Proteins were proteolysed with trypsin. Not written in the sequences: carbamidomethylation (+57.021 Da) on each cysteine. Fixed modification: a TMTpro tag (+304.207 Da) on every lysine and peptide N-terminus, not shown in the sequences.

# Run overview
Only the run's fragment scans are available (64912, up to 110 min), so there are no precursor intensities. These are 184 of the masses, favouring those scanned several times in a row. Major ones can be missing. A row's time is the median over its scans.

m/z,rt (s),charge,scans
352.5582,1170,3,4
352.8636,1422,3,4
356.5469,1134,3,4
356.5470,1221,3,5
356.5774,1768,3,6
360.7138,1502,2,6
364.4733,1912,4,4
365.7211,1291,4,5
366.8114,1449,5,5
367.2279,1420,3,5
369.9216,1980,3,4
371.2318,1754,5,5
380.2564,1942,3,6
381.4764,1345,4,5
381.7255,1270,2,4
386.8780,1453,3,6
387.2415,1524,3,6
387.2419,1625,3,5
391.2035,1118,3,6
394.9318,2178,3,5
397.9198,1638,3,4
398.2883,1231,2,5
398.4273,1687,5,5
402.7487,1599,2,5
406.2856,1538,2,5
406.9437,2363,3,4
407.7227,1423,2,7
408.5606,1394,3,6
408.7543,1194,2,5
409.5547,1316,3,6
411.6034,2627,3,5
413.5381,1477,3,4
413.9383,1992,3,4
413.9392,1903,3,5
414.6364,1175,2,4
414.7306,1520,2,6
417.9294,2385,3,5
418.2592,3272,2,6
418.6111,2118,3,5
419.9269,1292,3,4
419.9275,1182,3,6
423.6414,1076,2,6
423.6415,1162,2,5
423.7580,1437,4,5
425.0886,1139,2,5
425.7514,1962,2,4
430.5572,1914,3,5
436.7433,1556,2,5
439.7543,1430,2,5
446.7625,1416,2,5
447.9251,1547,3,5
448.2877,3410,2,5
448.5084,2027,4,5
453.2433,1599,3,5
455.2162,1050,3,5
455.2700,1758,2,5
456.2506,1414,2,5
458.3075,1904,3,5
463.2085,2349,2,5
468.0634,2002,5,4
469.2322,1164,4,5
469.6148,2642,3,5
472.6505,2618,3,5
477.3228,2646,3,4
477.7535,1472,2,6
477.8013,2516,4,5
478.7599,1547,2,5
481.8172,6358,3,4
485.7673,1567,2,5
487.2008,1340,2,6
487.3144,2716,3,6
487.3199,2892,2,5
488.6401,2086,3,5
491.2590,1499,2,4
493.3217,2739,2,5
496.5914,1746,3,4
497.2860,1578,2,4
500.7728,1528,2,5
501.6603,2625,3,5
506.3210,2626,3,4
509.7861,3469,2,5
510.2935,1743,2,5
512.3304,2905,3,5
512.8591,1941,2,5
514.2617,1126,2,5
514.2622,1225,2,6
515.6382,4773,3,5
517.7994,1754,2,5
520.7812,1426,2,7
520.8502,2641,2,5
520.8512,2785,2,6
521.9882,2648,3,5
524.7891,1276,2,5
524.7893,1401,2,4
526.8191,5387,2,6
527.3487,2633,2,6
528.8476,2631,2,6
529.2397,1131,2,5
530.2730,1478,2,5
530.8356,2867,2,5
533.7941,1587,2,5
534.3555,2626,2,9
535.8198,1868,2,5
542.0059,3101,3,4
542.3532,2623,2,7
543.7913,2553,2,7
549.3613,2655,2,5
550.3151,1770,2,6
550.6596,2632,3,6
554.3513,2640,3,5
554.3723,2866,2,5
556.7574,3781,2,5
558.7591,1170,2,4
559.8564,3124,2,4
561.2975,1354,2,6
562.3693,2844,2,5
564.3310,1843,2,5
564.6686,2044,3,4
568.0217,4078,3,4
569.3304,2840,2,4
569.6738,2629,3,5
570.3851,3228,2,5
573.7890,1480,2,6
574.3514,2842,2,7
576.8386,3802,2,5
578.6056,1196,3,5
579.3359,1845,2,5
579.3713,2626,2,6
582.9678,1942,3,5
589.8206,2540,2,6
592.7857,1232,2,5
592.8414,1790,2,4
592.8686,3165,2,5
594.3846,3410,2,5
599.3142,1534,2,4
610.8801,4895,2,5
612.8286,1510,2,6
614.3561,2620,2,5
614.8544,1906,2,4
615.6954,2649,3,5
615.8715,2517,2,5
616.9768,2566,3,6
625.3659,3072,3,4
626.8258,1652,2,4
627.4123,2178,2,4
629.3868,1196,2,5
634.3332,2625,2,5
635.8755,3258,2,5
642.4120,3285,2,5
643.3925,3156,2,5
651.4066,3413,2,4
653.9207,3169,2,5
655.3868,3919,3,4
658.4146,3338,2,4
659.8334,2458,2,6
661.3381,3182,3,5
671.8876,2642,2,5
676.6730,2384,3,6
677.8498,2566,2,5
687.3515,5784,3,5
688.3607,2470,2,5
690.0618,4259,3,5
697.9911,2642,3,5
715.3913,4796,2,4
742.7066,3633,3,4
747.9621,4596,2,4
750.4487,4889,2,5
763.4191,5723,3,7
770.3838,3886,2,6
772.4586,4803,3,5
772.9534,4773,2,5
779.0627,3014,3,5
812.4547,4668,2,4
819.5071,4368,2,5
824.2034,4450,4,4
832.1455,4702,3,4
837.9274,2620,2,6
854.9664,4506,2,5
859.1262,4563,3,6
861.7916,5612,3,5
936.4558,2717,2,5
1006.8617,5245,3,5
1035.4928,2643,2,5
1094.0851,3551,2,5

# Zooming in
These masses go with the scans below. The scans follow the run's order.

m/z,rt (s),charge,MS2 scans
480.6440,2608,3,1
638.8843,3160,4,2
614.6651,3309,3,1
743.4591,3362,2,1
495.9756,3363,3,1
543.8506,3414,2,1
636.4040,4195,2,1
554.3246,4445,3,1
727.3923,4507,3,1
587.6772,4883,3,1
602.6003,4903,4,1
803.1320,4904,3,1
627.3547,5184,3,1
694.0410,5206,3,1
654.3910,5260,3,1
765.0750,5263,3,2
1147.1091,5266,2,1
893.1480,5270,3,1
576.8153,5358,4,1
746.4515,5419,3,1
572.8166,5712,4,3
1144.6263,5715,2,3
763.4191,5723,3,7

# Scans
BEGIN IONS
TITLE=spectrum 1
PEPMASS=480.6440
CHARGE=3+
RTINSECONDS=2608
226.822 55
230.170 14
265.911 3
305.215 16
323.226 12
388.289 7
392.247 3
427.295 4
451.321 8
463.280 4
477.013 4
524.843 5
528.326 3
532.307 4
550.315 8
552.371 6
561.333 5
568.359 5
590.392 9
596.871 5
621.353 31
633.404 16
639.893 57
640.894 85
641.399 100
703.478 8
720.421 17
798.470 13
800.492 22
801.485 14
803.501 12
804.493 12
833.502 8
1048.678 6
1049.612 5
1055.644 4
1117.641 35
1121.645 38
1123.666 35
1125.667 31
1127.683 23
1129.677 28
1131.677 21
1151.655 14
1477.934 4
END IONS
Assigned peaks:
y7+ 1048.678
y7++ 524.843
b1+ 392.247
b2+ 463.280
b3+ 550.315
b4+ 621.353
b5+ 720.421
b6+ 833.502
b7++ 633.404
y2-NH3+ 590.392
y3-NH3+ 703.478
b3-H2O+ 532.307
cleaved tag 305.215
Call: SASAVLKR
Match confidence: good
Other candidates: n/a

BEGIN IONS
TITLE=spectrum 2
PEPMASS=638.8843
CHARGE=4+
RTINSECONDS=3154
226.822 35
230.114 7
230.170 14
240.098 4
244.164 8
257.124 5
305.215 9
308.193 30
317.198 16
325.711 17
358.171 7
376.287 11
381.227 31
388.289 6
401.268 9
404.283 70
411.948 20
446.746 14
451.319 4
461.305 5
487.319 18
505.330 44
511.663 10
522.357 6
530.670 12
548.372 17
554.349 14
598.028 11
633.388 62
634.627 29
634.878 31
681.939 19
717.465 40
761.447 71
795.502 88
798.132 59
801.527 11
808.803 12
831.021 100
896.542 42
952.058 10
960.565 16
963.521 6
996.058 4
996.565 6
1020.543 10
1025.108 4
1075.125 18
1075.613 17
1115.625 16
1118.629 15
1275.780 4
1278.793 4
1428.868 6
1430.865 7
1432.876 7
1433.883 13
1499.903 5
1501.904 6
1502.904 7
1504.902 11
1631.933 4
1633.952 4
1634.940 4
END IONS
Assigned peaks:
y1+ 451.319
y2+ 548.372
y4+ 801.527
y4++ 401.268
y5+++ 411.948
y6++ 681.939
y8+++ 511.663
y9++ 795.502
y9+++ 530.670
y10++ 831.021
y10+++ 554.349
y11++ 896.542
y11+++ 598.028
y12++ 960.565
y14++ 1075.125
b1+ 404.283
b2+ 505.330
b3+ 633.388
b4+ 761.447
b6+ 963.521
b7+ 1020.543
y12-NH3++ 952.058
b2-H2O+ 487.319
a1+ 376.287
precursor-NH3++++ 634.627
internal-TQ 230.114
internal-QQ 257.124
internal-TQQ 358.171
cleaved tag 305.215
precursor-NH3++++ iso1 634.878
Call: VTQQMAGVAEKPRPK
Match confidence: firm
Other candidates: n/a

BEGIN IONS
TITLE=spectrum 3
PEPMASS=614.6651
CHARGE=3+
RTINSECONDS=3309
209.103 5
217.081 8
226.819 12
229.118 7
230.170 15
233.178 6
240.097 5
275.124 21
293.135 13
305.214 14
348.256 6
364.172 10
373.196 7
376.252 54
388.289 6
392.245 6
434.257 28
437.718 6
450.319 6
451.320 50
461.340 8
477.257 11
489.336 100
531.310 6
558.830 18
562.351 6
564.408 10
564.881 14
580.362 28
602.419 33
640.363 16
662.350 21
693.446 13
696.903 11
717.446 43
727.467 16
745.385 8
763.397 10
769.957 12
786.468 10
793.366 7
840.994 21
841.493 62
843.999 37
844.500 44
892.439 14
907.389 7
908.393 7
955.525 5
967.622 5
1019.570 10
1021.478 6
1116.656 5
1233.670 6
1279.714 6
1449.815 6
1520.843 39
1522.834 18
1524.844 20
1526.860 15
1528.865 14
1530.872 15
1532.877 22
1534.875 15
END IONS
Assigned peaks:
y1+ 451.320
y2+ 580.362
y3+ 693.446
b1+ 434.257
b2+ 531.310
b3+ 662.350
b4+ 763.397
b5+ 892.439
b6+ 1021.478
y2-H2O+ 562.351
b4-H2O+ 745.385
cleaved tag 305.214
Call: EPMTEEQLEK
Match confidence: firm
Other candidates: n/a
Probable second peptide in the scan: AILDSEDDAELAHH (3+), giving y2+ 293.135, y3+ 364.172, y4+ 477.257, b2+ 489.336, b3+ 602.419, b4+ 717.446, y8+ 907.389

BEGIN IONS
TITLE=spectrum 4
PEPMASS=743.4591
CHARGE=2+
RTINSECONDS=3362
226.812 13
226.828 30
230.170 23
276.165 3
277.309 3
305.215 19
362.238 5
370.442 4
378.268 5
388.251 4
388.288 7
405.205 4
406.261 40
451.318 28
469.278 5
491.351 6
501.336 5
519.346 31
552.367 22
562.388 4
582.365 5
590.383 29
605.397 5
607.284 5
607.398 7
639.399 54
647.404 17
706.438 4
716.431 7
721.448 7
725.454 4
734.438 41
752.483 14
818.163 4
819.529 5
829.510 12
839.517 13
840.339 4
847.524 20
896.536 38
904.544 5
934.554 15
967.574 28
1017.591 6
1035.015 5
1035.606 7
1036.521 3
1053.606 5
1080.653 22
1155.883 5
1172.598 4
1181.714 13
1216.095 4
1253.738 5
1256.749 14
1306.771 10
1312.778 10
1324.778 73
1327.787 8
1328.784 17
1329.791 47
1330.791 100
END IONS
Assigned peaks:
y1+ 451.318
y2+ 552.367
y3+ 639.399
y4+ 752.483
y5+ 839.517
y6+ 896.536
y7+ 967.574
y8+ 1080.653
b1+ 406.261
b2+ 519.346
b3+ 590.383
b4+ 647.404
b5+ 734.438
b6+ 847.524
b7+ 934.554
b8+ 1035.606
b2-H2O+ 501.336
b5-H2O+ 716.431
b6-H2O+ 829.510
b8-H2O+ 1017.591
a1+ 378.268
a2+ 491.351
a3+ 562.388
a5+ 706.438
a6+ 819.529
cleaved tag 305.215
Call: TLAGSISTK
Match confidence: firm
Other candidates: n/a

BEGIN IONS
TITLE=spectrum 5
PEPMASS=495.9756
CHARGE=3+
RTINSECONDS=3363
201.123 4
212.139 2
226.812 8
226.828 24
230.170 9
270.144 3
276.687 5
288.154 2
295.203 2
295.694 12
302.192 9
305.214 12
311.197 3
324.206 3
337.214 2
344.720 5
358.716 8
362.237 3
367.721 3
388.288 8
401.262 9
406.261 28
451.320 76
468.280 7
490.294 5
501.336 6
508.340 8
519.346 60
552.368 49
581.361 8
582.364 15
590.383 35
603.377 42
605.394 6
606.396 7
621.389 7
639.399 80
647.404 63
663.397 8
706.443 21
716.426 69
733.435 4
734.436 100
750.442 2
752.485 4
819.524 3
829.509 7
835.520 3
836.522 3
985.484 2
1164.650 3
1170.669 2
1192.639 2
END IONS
The same neutral mass as scan 4, at another charge and at about the same time. The peaks in common include that scan's b2+, b3+, b4+, b5+, y1+, y2+, y3+ and y4+.
Assigned peaks:
y1+ 451.320
y2+ 552.368
y2++ 276.687
y3+ 639.399
y4+ 752.485
b1+ 406.261
b2+ 519.346
b3+ 590.383
b4+ 647.404
b5+ 734.436
y3-H2O+ 621.389
y3-H2O++ 311.197
b2-H2O+ 501.336
b5-H2O+ 716.426
b6-H2O+ 829.509
a5+ 706.443
internal-SI 201.123
internal-SIS-H2O 270.144
internal-SIS 288.154
cleaved tag 305.214
Call: TLAGSISTK
Match confidence: firm
Other candidates: n/a

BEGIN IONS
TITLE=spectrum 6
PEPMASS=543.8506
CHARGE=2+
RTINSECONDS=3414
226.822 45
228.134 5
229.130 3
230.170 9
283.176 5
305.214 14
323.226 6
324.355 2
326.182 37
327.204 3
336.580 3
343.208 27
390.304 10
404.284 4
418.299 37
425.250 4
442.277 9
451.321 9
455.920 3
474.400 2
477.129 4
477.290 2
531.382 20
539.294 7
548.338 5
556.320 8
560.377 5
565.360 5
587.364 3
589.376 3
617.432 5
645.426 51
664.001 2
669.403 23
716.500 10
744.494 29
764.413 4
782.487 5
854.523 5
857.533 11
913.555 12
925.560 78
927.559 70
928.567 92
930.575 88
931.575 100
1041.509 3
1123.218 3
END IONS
Assigned peaks:
y3+ 343.208
y4+ 442.277
y5+ 556.320
y6+ 669.403
b1+ 418.299
b2+ 531.382
b3+ 645.426
b4+ 744.494
y2-NH3+ 229.130
y3-NH3+ 326.182
y4-NH3+ 425.250
y5-NH3+ 539.294
a1+ 390.304
a3+ 617.432
a4+ 716.500
internal-INV 327.204
cleaved tag 305.214
Call: IINVPAR
Match confidence: good
Other candidates: n/a

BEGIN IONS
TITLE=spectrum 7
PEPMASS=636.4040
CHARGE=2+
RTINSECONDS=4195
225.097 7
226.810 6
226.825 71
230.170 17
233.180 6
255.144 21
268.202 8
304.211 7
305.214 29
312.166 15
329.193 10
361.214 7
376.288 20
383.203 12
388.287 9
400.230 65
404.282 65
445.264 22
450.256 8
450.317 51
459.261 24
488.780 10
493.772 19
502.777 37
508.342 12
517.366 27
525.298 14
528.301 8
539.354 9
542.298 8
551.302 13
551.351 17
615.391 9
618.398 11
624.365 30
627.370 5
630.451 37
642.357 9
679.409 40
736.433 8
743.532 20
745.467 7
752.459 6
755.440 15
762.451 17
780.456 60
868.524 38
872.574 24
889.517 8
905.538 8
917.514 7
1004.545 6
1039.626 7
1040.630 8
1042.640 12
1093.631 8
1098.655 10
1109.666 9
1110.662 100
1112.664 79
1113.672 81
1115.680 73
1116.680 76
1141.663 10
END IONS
Assigned peaks:
y3+ 329.193
y4+ 400.230
y6+ 642.357
y7+ 755.440
y8+ 868.524
b1+ 404.282
b2+ 517.366
b3+ 630.451
b4+ 743.532
b5+ 872.574
y2-NH3+ 255.144
y3-NH3+ 312.166
y4-NH3+ 383.203
a1+ 376.288
cleaved tag 305.214
Call: VILIEAGPR
Match confidence: fair
Other candidates: VLLIEAGPR, speculative

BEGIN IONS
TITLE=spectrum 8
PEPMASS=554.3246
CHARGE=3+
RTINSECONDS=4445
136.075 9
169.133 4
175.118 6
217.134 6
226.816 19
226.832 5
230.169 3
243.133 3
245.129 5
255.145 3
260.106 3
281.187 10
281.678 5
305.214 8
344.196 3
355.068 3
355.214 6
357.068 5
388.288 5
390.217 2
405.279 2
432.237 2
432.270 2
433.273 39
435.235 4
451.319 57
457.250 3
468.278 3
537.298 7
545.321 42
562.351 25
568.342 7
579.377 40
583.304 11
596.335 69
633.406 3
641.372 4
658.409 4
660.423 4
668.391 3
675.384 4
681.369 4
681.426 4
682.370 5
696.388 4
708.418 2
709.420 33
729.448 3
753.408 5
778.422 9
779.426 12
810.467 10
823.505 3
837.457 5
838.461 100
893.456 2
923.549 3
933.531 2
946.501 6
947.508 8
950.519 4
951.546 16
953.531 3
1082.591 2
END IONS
Assigned peaks:
y1+ 451.319
y2+ 579.377
y4+ 823.505
b1+ 433.273
b2+ 596.335
b3+ 709.420
b4+ 838.461
b5+ 951.546
b6+ 1082.591
y2-NH3+ 562.351
y2-NH3++ 281.678
b5-H2O+ 933.531
a1+ 405.279
a2+ 568.342
a3+ 681.426
a4+ 810.467
a5+ 923.549
internal-LE 243.133
internal-LM 245.129
internal-MQ 260.106
immonium Y 136.075
cleaved tag 305.214
Call: QYLELMQK
Match confidence: firm
Other candidates: n/a

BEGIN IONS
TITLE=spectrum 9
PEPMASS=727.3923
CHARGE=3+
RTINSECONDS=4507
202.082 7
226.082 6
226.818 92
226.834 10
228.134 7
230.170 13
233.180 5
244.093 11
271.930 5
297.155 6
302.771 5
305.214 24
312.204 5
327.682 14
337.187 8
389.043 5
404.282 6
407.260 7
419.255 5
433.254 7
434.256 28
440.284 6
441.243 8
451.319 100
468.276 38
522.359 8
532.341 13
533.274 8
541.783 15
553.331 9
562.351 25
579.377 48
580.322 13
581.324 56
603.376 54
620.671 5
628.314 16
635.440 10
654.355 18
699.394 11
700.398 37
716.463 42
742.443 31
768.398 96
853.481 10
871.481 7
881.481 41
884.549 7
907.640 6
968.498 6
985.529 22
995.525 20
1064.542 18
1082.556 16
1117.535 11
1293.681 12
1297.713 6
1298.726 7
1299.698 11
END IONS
Assigned peaks:
y1+ 451.319
y2+ 579.377
y3+ 742.443
y4+ 871.481
y5+ 985.529
b1+ 468.276
b2+ 654.355
b3+ 768.398
b4+ 881.481
b5+ 995.525
b6+ 1082.556
y2-NH3+ 562.351
y5-NH3+ 968.498
b6-H2O+ 1064.542
a1+ 440.284
a4+ 853.481
internal-NS 202.082
internal-NE-H2O 226.082
internal-NI 228.134
internal-NE 244.093
cleaved tag 305.214
Call: YWNINSINEYQK
Match confidence: firm
Other candidates: n/a

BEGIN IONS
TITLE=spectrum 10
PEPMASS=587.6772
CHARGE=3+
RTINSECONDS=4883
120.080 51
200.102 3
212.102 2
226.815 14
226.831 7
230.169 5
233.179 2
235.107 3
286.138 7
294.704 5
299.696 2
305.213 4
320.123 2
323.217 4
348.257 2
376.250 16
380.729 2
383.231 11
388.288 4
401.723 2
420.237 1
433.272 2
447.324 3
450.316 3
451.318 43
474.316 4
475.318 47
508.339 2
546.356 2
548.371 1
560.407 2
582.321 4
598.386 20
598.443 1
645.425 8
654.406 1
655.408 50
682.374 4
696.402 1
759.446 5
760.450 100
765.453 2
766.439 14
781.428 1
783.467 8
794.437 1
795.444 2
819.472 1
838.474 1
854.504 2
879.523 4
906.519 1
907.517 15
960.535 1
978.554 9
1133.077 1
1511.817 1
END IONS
Assigned peaks:
y1+ 451.318
y2+ 598.386
y2++ 299.696
y3+ 655.408
y4+ 783.467
y5+ 854.504
b1+ 376.250
b2+ 475.318
b4+ 645.425
b5+ 760.450
b6+ 907.517
b7+ 978.554
y4-H2O+ 765.453
y4-NH3+ 766.439
b7-H2O+ 960.535
a1+ 348.257
a2+ 447.324
a3+ 560.407
a6+ 879.523
internal-AQ 200.102
internal-IGD 286.138
internal-GDF 320.123
immonium F 120.080
cleaved tag 305.213
Call: AVIGDFAQGFK
Match confidence: firm
Other candidates: n/a

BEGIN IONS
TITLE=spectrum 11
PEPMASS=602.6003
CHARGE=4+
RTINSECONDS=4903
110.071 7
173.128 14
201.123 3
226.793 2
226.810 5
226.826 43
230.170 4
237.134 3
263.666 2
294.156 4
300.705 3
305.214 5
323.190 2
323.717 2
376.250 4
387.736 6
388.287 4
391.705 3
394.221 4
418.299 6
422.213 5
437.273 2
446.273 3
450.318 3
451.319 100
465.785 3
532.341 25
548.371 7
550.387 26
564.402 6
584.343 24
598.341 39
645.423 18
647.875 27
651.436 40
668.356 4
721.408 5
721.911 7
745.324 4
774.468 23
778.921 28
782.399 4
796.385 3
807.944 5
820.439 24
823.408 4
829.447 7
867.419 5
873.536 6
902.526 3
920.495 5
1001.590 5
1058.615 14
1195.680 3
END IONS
Assigned peaks:
y1+ 451.319
y2+ 550.387
y3+ 651.436
b1+ 418.299
b2+ 532.341
b3+ 645.423
b4+ 774.468
b5+ 873.536
b7+ 1001.590
b8+ 1058.615
b9+ 1195.680
b9++ 598.341
b10++ 647.875
b11++ 721.408
b12++ 778.921
b13++ 829.447
b13-H2O++ 820.439
b15-H2O++ 920.495
internal-TV-CO 173.128
internal-TV 201.123
internal-HV 237.134
internal-GHV 294.156
immonium H 110.071
cleaved tag 305.214
b11++ iso1 721.911
Call: LNLEVGAGHVFDTVTVK
Match confidence: firm
Other candidates: n/a

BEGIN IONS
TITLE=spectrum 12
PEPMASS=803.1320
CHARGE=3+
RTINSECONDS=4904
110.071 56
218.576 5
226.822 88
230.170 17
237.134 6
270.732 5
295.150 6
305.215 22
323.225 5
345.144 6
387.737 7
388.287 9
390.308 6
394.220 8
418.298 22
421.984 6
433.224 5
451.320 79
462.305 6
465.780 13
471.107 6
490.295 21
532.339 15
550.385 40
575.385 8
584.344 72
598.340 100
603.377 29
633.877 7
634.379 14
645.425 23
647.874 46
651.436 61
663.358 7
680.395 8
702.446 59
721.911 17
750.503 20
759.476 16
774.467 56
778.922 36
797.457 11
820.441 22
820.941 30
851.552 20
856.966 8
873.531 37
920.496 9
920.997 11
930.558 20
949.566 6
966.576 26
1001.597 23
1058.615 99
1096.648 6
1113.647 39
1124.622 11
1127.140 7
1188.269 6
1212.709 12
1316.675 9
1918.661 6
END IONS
The same neutral mass as scan 11, in a different charge state and at about the same time. Shared peaks include that scan's b7+, b8+, b9++, b10++, b12++, y1+, y2+ and y3+.
Assigned peaks:
y1+ 451.320
y2+ 550.385
y3+ 651.436
y4+ 750.503
y5+ 851.552
y6+ 966.576
y7+ 1113.647
y8+ 1212.709
b1+ 418.298
b2+ 532.339
b3+ 645.425
b4+ 774.467
b5+ 873.531
b6+ 930.558
b7+ 1001.597
b8+ 1058.615
b9++ 598.340
b10++ 647.874
b12++ 778.922
b13-H2O++ 820.441
b15-H2O++ 920.496
b15-NH3++ 920.997
precursor-NH3+++ 797.457
internal-HV 237.134
immonium H 110.071
cleaved tag 305.215
b13-H2O++ iso1 820.941
Call: LNLEVGAGHVFDTVTVK
Match confidence: firm
Other candidates: n/a

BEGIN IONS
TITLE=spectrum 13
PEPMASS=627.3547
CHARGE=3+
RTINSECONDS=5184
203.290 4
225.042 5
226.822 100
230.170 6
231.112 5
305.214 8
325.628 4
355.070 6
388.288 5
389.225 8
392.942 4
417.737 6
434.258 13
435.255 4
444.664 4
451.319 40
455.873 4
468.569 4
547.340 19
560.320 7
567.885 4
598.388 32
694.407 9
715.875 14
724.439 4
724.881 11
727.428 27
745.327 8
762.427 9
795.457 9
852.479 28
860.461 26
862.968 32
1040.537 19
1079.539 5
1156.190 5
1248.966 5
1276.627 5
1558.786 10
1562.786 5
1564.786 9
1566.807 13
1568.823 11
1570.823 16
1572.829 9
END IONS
Assigned peaks:
y1+ 451.319
y2+ 598.388
y3+ 727.428
b1+ 434.258
b2+ 547.340
b3+ 694.407
b4+ 795.457
b5+ 852.479
b7+ 1040.537
cleaved tag 305.214
Call: EIFTGMGIEFK
Match confidence: firm
Other candidates: n/a

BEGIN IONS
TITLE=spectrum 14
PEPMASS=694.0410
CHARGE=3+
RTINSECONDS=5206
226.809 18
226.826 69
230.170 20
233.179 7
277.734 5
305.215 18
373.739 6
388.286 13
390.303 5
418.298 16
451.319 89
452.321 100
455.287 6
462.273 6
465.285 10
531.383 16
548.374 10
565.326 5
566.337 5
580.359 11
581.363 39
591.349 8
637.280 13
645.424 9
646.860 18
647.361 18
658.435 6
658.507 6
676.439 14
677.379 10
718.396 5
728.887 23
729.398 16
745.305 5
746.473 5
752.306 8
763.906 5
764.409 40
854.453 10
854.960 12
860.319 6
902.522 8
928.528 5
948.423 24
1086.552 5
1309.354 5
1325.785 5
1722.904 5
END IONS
Assigned peaks: no ion series assigned
Call: none found

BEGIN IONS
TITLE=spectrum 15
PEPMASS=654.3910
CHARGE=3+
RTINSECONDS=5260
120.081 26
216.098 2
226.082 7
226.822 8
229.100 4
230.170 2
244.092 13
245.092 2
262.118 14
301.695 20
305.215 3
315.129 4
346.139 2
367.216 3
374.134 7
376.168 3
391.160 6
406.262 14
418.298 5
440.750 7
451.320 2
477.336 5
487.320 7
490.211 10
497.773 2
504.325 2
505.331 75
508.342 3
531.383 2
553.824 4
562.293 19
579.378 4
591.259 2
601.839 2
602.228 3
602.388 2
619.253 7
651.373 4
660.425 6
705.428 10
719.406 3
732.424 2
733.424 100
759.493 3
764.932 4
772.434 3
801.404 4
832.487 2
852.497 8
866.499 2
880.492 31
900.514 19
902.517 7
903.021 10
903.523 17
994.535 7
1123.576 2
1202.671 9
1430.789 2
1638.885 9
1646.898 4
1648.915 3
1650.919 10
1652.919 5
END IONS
Assigned peaks:
y1+ 451.320
y2+ 508.342
y3+ 579.378
y8+ 1202.671
y8++ 601.839
y9++ 651.373
y10+ 1430.789
y11++ 772.434
b1+ 418.298
b2+ 531.383
b3+ 660.425
b4+ 759.493
cleaved tag 305.215
Call: LIEVPVEYIAGK with a sodium ion in place of a proton (+21.982 Da); the site is not settled
Match confidence: tentative
Other candidates: n/a

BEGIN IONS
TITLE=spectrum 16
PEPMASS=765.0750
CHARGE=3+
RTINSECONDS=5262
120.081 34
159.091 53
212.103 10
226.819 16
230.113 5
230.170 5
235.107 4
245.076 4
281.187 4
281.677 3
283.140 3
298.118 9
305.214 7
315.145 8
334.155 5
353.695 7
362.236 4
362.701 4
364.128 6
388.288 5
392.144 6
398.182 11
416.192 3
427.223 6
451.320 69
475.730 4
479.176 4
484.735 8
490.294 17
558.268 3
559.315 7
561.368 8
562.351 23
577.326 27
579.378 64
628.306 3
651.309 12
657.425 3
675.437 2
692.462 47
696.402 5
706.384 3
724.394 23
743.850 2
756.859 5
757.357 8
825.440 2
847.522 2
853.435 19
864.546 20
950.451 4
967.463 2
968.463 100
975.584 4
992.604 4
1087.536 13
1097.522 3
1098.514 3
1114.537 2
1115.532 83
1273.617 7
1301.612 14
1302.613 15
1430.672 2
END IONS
Assigned peaks:
y1+ 451.320
y2+ 579.378
y3+ 692.462
y5+ 864.546
y6+ 992.604
b1+ 362.236
b2+ 490.294
b3+ 577.326
b4+ 724.394
b5+ 853.435
b6+ 968.463
b7+ 1115.532
b8+ 1301.612
y2-H2O+ 561.368
y2-NH3+ 562.351
y2-NH3++ 281.677
y3-NH3+ 675.437
y5-NH3+ 847.522
y6-NH3+ 975.584
b3-H2O+ 559.315
b4-H2O+ 706.384
b6-H2O+ 950.451
b7-H2O+ 1097.522
b7-NH3+ 1098.514
a4+ 696.402
a5+ 825.440
a7+ 1087.536
a8+ 1273.617
internal-QT-H2O 212.103
internal-QT 230.113
internal-SF 235.107
internal-ED 245.076
internal-WQ 315.145
internal-FW 334.155
internal-FED 392.144
internal-WQT-H2O 398.182
internal-WQT 416.192
internal-SFED 479.176
immonium F 120.081
immonium W 159.091
cleaved tag 305.214
b8+ iso1 1302.613
Call: GQSFEDFWQTALQK
Match confidence: firm
Other candidates: n/a

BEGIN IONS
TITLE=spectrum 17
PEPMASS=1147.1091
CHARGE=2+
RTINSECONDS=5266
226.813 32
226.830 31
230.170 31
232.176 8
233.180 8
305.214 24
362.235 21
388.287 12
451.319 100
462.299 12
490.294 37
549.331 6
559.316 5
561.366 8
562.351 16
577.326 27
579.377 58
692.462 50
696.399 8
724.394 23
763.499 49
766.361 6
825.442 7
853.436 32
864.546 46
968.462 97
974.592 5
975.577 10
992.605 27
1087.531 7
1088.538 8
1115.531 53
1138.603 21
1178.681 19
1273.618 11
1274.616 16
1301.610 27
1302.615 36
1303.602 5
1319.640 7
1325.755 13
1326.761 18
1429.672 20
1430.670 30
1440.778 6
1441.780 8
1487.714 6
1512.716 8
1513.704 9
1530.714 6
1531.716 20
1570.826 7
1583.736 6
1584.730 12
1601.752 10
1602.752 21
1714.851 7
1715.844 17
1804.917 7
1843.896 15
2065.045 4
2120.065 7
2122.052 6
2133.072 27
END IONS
The same neutral mass as scan 16, at another charge and at about the same time. Recurring here: scan 16's b6+, b7+, b8+, y1+, y2+, y3+, y5+ and y6+.
Assigned peaks:
y1+ 451.319
y2+ 579.377
y3+ 692.462
y4+ 763.499
y5+ 864.546
y6+ 992.605
y7+ 1178.681
y8+ 1325.755
y9+ 1440.778
b1+ 362.235
b2+ 490.294
b3+ 577.326
b4+ 724.394
b5+ 853.436
b6+ 968.462
b7+ 1115.531
b8+ 1301.610
b9+ 1429.672
b10+ 1530.714
b11+ 1601.752
b12+ 1714.851
y2-H2O+ 561.366
y2-NH3+ 562.351
y6-H2O+ 974.592
y6-NH3+ 975.577
b3-H2O+ 559.316
b10-H2O+ 1512.716
b11-H2O+ 1583.736
b11-NH3+ 1584.730
a2+ 462.299
a3+ 549.331
a4+ 696.399
a5+ 825.442
a7+ 1087.531
a8+ 1273.618
precursor-NH3++ 1138.603
cleaved tag 305.214
a7+ iso1 1088.538
a8+ iso1 1274.616
b8+ iso1 1302.615
y8+ iso1 1326.761
b9+ iso1 1430.670
y9+ iso1 1441.780
Call: GQSFEDFWQTALQK
Match confidence: firm
Other candidates: n/a

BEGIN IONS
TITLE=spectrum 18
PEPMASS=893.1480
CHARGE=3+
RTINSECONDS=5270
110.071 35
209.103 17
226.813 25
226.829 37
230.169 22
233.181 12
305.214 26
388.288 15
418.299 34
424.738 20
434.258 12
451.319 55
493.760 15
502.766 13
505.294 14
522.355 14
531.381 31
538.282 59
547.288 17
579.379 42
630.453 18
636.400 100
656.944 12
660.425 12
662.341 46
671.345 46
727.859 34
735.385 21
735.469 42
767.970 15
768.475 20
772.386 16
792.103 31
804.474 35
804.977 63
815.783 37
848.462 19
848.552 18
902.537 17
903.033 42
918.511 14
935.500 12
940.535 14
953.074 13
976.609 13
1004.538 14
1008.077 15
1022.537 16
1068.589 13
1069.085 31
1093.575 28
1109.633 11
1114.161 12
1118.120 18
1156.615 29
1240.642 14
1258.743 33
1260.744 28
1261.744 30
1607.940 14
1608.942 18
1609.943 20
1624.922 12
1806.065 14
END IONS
Assigned peaks:
y1+ 451.319
y2+ 522.355
y3+ 579.379
y4+ 636.400
y5+ 735.469
y6+ 848.552
y8+ 976.609
b4+ 735.385
b5+ 848.462
b6+ 935.500
b7+ 1022.537
b8+ 1093.575
b9+ 1240.642
cleaved tag 305.214
Call: VESDLSSAFTMASAGALVGGAK
Match confidence: firm
Other candidates: n/a

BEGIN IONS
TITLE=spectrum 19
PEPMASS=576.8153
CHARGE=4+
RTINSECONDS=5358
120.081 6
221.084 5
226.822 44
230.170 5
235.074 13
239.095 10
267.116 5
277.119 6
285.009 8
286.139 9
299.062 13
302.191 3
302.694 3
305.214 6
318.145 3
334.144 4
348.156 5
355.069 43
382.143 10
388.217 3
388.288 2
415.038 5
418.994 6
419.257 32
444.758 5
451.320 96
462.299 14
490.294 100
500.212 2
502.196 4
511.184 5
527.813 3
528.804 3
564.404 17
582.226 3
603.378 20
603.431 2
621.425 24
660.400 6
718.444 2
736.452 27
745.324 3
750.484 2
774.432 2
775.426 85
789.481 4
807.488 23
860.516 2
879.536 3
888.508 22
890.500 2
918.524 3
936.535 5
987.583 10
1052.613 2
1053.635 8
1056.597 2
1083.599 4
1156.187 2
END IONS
Assigned peaks:
y1+ 451.320
y2+ 564.404
y3+ 621.425
y4+ 736.452
y5+ 807.488
y6+ 936.535
y7+ 1083.599
b1+ 419.257
b2+ 490.294
b3+ 603.378
b4+ 660.400
b5+ 775.426
b6+ 888.508
b7+ 987.583
y4-H2O+ 718.444
y6-H2O+ 918.524
b8-H2O+ 1056.597
a2+ 462.299
a6+ 860.516
internal-SM[+15.9949] 235.074
internal-FE 277.119
internal-IGD 286.139
internal-VSM[+15.9949] 334.144
internal-FEA 348.156
internal-SM[+15.9949]F 382.143
internal-SM[+15.9949]FE 511.184
immonium F 120.081
cleaved tag 305.214
Call: NAIGDIVSM[+15.9949]FEAN[+0.9840]GLK
Match confidence: firm
Other candidates: n/a

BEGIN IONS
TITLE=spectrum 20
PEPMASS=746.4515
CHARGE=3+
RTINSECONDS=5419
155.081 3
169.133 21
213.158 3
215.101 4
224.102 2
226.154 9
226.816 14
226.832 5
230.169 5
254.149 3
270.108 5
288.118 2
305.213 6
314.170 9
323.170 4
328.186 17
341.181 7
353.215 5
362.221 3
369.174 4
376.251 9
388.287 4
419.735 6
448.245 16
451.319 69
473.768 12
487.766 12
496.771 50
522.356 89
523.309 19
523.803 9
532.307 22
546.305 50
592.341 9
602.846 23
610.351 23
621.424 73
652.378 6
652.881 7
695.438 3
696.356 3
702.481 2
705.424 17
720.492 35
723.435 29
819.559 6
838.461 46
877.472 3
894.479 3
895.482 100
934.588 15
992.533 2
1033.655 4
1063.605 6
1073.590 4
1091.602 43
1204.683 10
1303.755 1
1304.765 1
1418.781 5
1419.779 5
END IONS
Assigned peaks:
y1+ 451.319
y2+ 522.356
y3+ 621.424
y4+ 720.492
y5+ 819.559
y6+ 934.588
y7+ 1033.655
b1+ 376.251
b3+ 610.351
b4+ 723.435
b5+ 838.461
b6+ 895.482
b7+ 992.533
b8+ 1091.602
b9+ 1204.683
b10+ 1303.755
b11+ 1418.781
y4-H2O+ 702.481
b3-H2O+ 592.341
b4-H2O+ 705.424
b6-H2O+ 877.472
b8-H2O+ 1073.590
a4+ 695.438
a8+ 1063.605
internal-GP 155.081
internal-VL 213.158
internal-VD 215.101
internal-GPV 254.149
internal-DGP 270.108
internal-VDV 314.170
internal-LVD 328.186
internal-DGPV 369.174
cleaved tag 305.213
b10+ iso1 1304.765
b11+ iso1 1419.779
Call: AFSIDGPVLVDVVVAK
Match confidence: firm
Other candidates: n/a

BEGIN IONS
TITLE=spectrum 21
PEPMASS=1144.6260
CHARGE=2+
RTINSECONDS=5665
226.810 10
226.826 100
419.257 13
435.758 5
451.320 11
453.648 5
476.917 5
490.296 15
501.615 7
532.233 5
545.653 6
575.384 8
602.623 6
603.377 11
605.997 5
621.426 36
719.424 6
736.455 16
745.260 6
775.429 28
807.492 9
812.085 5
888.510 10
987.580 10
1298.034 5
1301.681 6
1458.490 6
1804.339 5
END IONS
Against scan 19, this peptide measures about 15.99 Da lighter. Shared peaks include scan 19's b3+, b5+, b6+, b7+, y1+, y3+, y4+ and y5+.
Assigned peaks:
y1+ 451.320
y3+ 621.426
y4+ 736.455
y5+ 807.492
y9+ 1301.681
b1+ 419.257
b2+ 490.296
b3+ 603.377
b5+ 775.429
b6+ 888.510
b7+ 987.580
y4-NH3+ 719.424
a3+ 575.384
Call: NAIGDIVSMFEAN[+0.9840]GLK
Match confidence: firm
Other candidates: n/a

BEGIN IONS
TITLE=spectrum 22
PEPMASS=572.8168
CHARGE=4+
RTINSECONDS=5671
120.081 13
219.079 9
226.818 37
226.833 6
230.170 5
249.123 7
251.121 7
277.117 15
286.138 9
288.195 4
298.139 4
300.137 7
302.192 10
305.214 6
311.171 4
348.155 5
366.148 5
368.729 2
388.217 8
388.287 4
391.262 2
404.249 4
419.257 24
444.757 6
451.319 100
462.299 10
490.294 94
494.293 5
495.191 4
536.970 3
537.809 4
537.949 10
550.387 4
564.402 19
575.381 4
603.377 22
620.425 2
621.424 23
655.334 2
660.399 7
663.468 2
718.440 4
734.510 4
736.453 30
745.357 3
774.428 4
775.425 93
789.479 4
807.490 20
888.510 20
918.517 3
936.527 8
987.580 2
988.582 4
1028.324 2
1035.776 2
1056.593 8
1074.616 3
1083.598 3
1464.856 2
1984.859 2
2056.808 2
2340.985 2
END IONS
The same neutral mass as scan 21, in a different charge state and at about the same time. Shared peaks include that scan's b3+, b5+, b6+, b7+, y1+, y3+, y4+ and y5+.
Assigned peaks:
y1+ 451.319
y2+ 564.402
y3+ 621.424
y4+ 736.453
y4++ 368.729
y5+ 807.490
y5++ 404.249
y6+ 936.527
y7+ 1083.598
b1+ 419.257
b2+ 490.294
b3+ 603.377
b4+ 660.399
b5+ 775.425
b6+ 888.510
b7+ 987.580
b8+ 1074.616
y4-H2O+ 718.440
y6-H2O+ 918.517
b8-H2O+ 1056.593
a1+ 391.262
a2+ 462.299
a3+ 575.381
internal-SM 219.079
internal-FE-CO 249.123
internal-FE 277.117
internal-IGD 286.138
internal-FEA 348.155
internal-SMF 366.148
internal-SMFE 495.191
immonium F 120.081
cleaved tag 305.214
Call: NAIGDIVSMFEAN[+0.9840]GLK
Match confidence: firm
Other candidates: n/a

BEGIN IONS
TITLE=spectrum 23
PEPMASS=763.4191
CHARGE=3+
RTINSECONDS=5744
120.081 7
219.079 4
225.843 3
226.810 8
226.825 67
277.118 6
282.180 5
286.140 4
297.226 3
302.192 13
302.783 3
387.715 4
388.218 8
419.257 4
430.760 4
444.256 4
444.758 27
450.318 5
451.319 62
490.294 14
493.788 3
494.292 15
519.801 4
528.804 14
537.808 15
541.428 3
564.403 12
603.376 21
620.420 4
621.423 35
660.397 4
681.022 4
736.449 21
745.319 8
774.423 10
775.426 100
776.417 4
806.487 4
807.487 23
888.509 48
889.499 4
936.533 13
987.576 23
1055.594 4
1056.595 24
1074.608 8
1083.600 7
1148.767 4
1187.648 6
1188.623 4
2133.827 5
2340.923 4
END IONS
The same neutral mass as scan 21, at another charge. Shared peaks include that scan's b3+, b5+, b6+, b7+, y1+, y3+, y4+ and y5+.
Assigned peaks:
y1+ 451.319
y2+ 564.403
y3+ 621.423
y4+ 736.449
y5+ 807.487
y6+ 936.533
y7+ 1083.600
b1+ 419.257
b2+ 490.294
b3+ 603.376
b4+ 660.397
b5+ 775.426
b6+ 888.509
b7+ 987.576
b8+ 1074.608
b8-H2O+ 1056.595
b9-H2O+ 1187.648
b9-NH3+ 1188.623
internal-SM 219.079
internal-FE 277.118
internal-IGD 286.140
immonium F 120.081
Call: NAIGDIVSMFEAN[+0.9840]GLK
Match confidence: firm
Other candidates: n/a

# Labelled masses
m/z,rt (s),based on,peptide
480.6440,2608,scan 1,SASAVLKR
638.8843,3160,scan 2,VTQQMAGVAEKPRPK
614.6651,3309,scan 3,EPMTEEQLEK
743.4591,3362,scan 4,TLAGSISTK
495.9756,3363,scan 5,TLAGSISTK
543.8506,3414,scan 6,IINVPAR
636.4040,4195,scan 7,VILIEAGPR (I or L uncertain)
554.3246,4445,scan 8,QYLELMQK
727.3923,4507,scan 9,YWNINSINEYQK
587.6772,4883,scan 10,AVIGDFAQGFK
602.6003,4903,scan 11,LNLEVGAGHVFDTVTVK
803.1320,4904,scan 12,LNLEVGAGHVFDTVTVK
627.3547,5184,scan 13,EIFTGMGIEFK
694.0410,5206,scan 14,unknown
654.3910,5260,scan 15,"LIEVPVEYIAGK and a sodium ion in place of a proton (+21.982 Da), position not fixed by the fragments (only a guess)"
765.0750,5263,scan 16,GQSFEDFWQTALQK
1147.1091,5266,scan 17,GQSFEDFWQTALQK
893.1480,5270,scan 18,VESDLSSAFTMASAGALVGGAK
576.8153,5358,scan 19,NAIGDIVSM[+15.9949]FEAN[+0.9840]GLK
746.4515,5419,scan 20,AFSIDGPVLVDVVVAK
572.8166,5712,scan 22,NAIGDIVSMFEAN[+0.9840]GLK
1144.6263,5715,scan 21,NAIGDIVSMFEAN[+0.9840]GLK
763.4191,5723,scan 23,NAIGDIVSMFEAN[+0.9840]GLK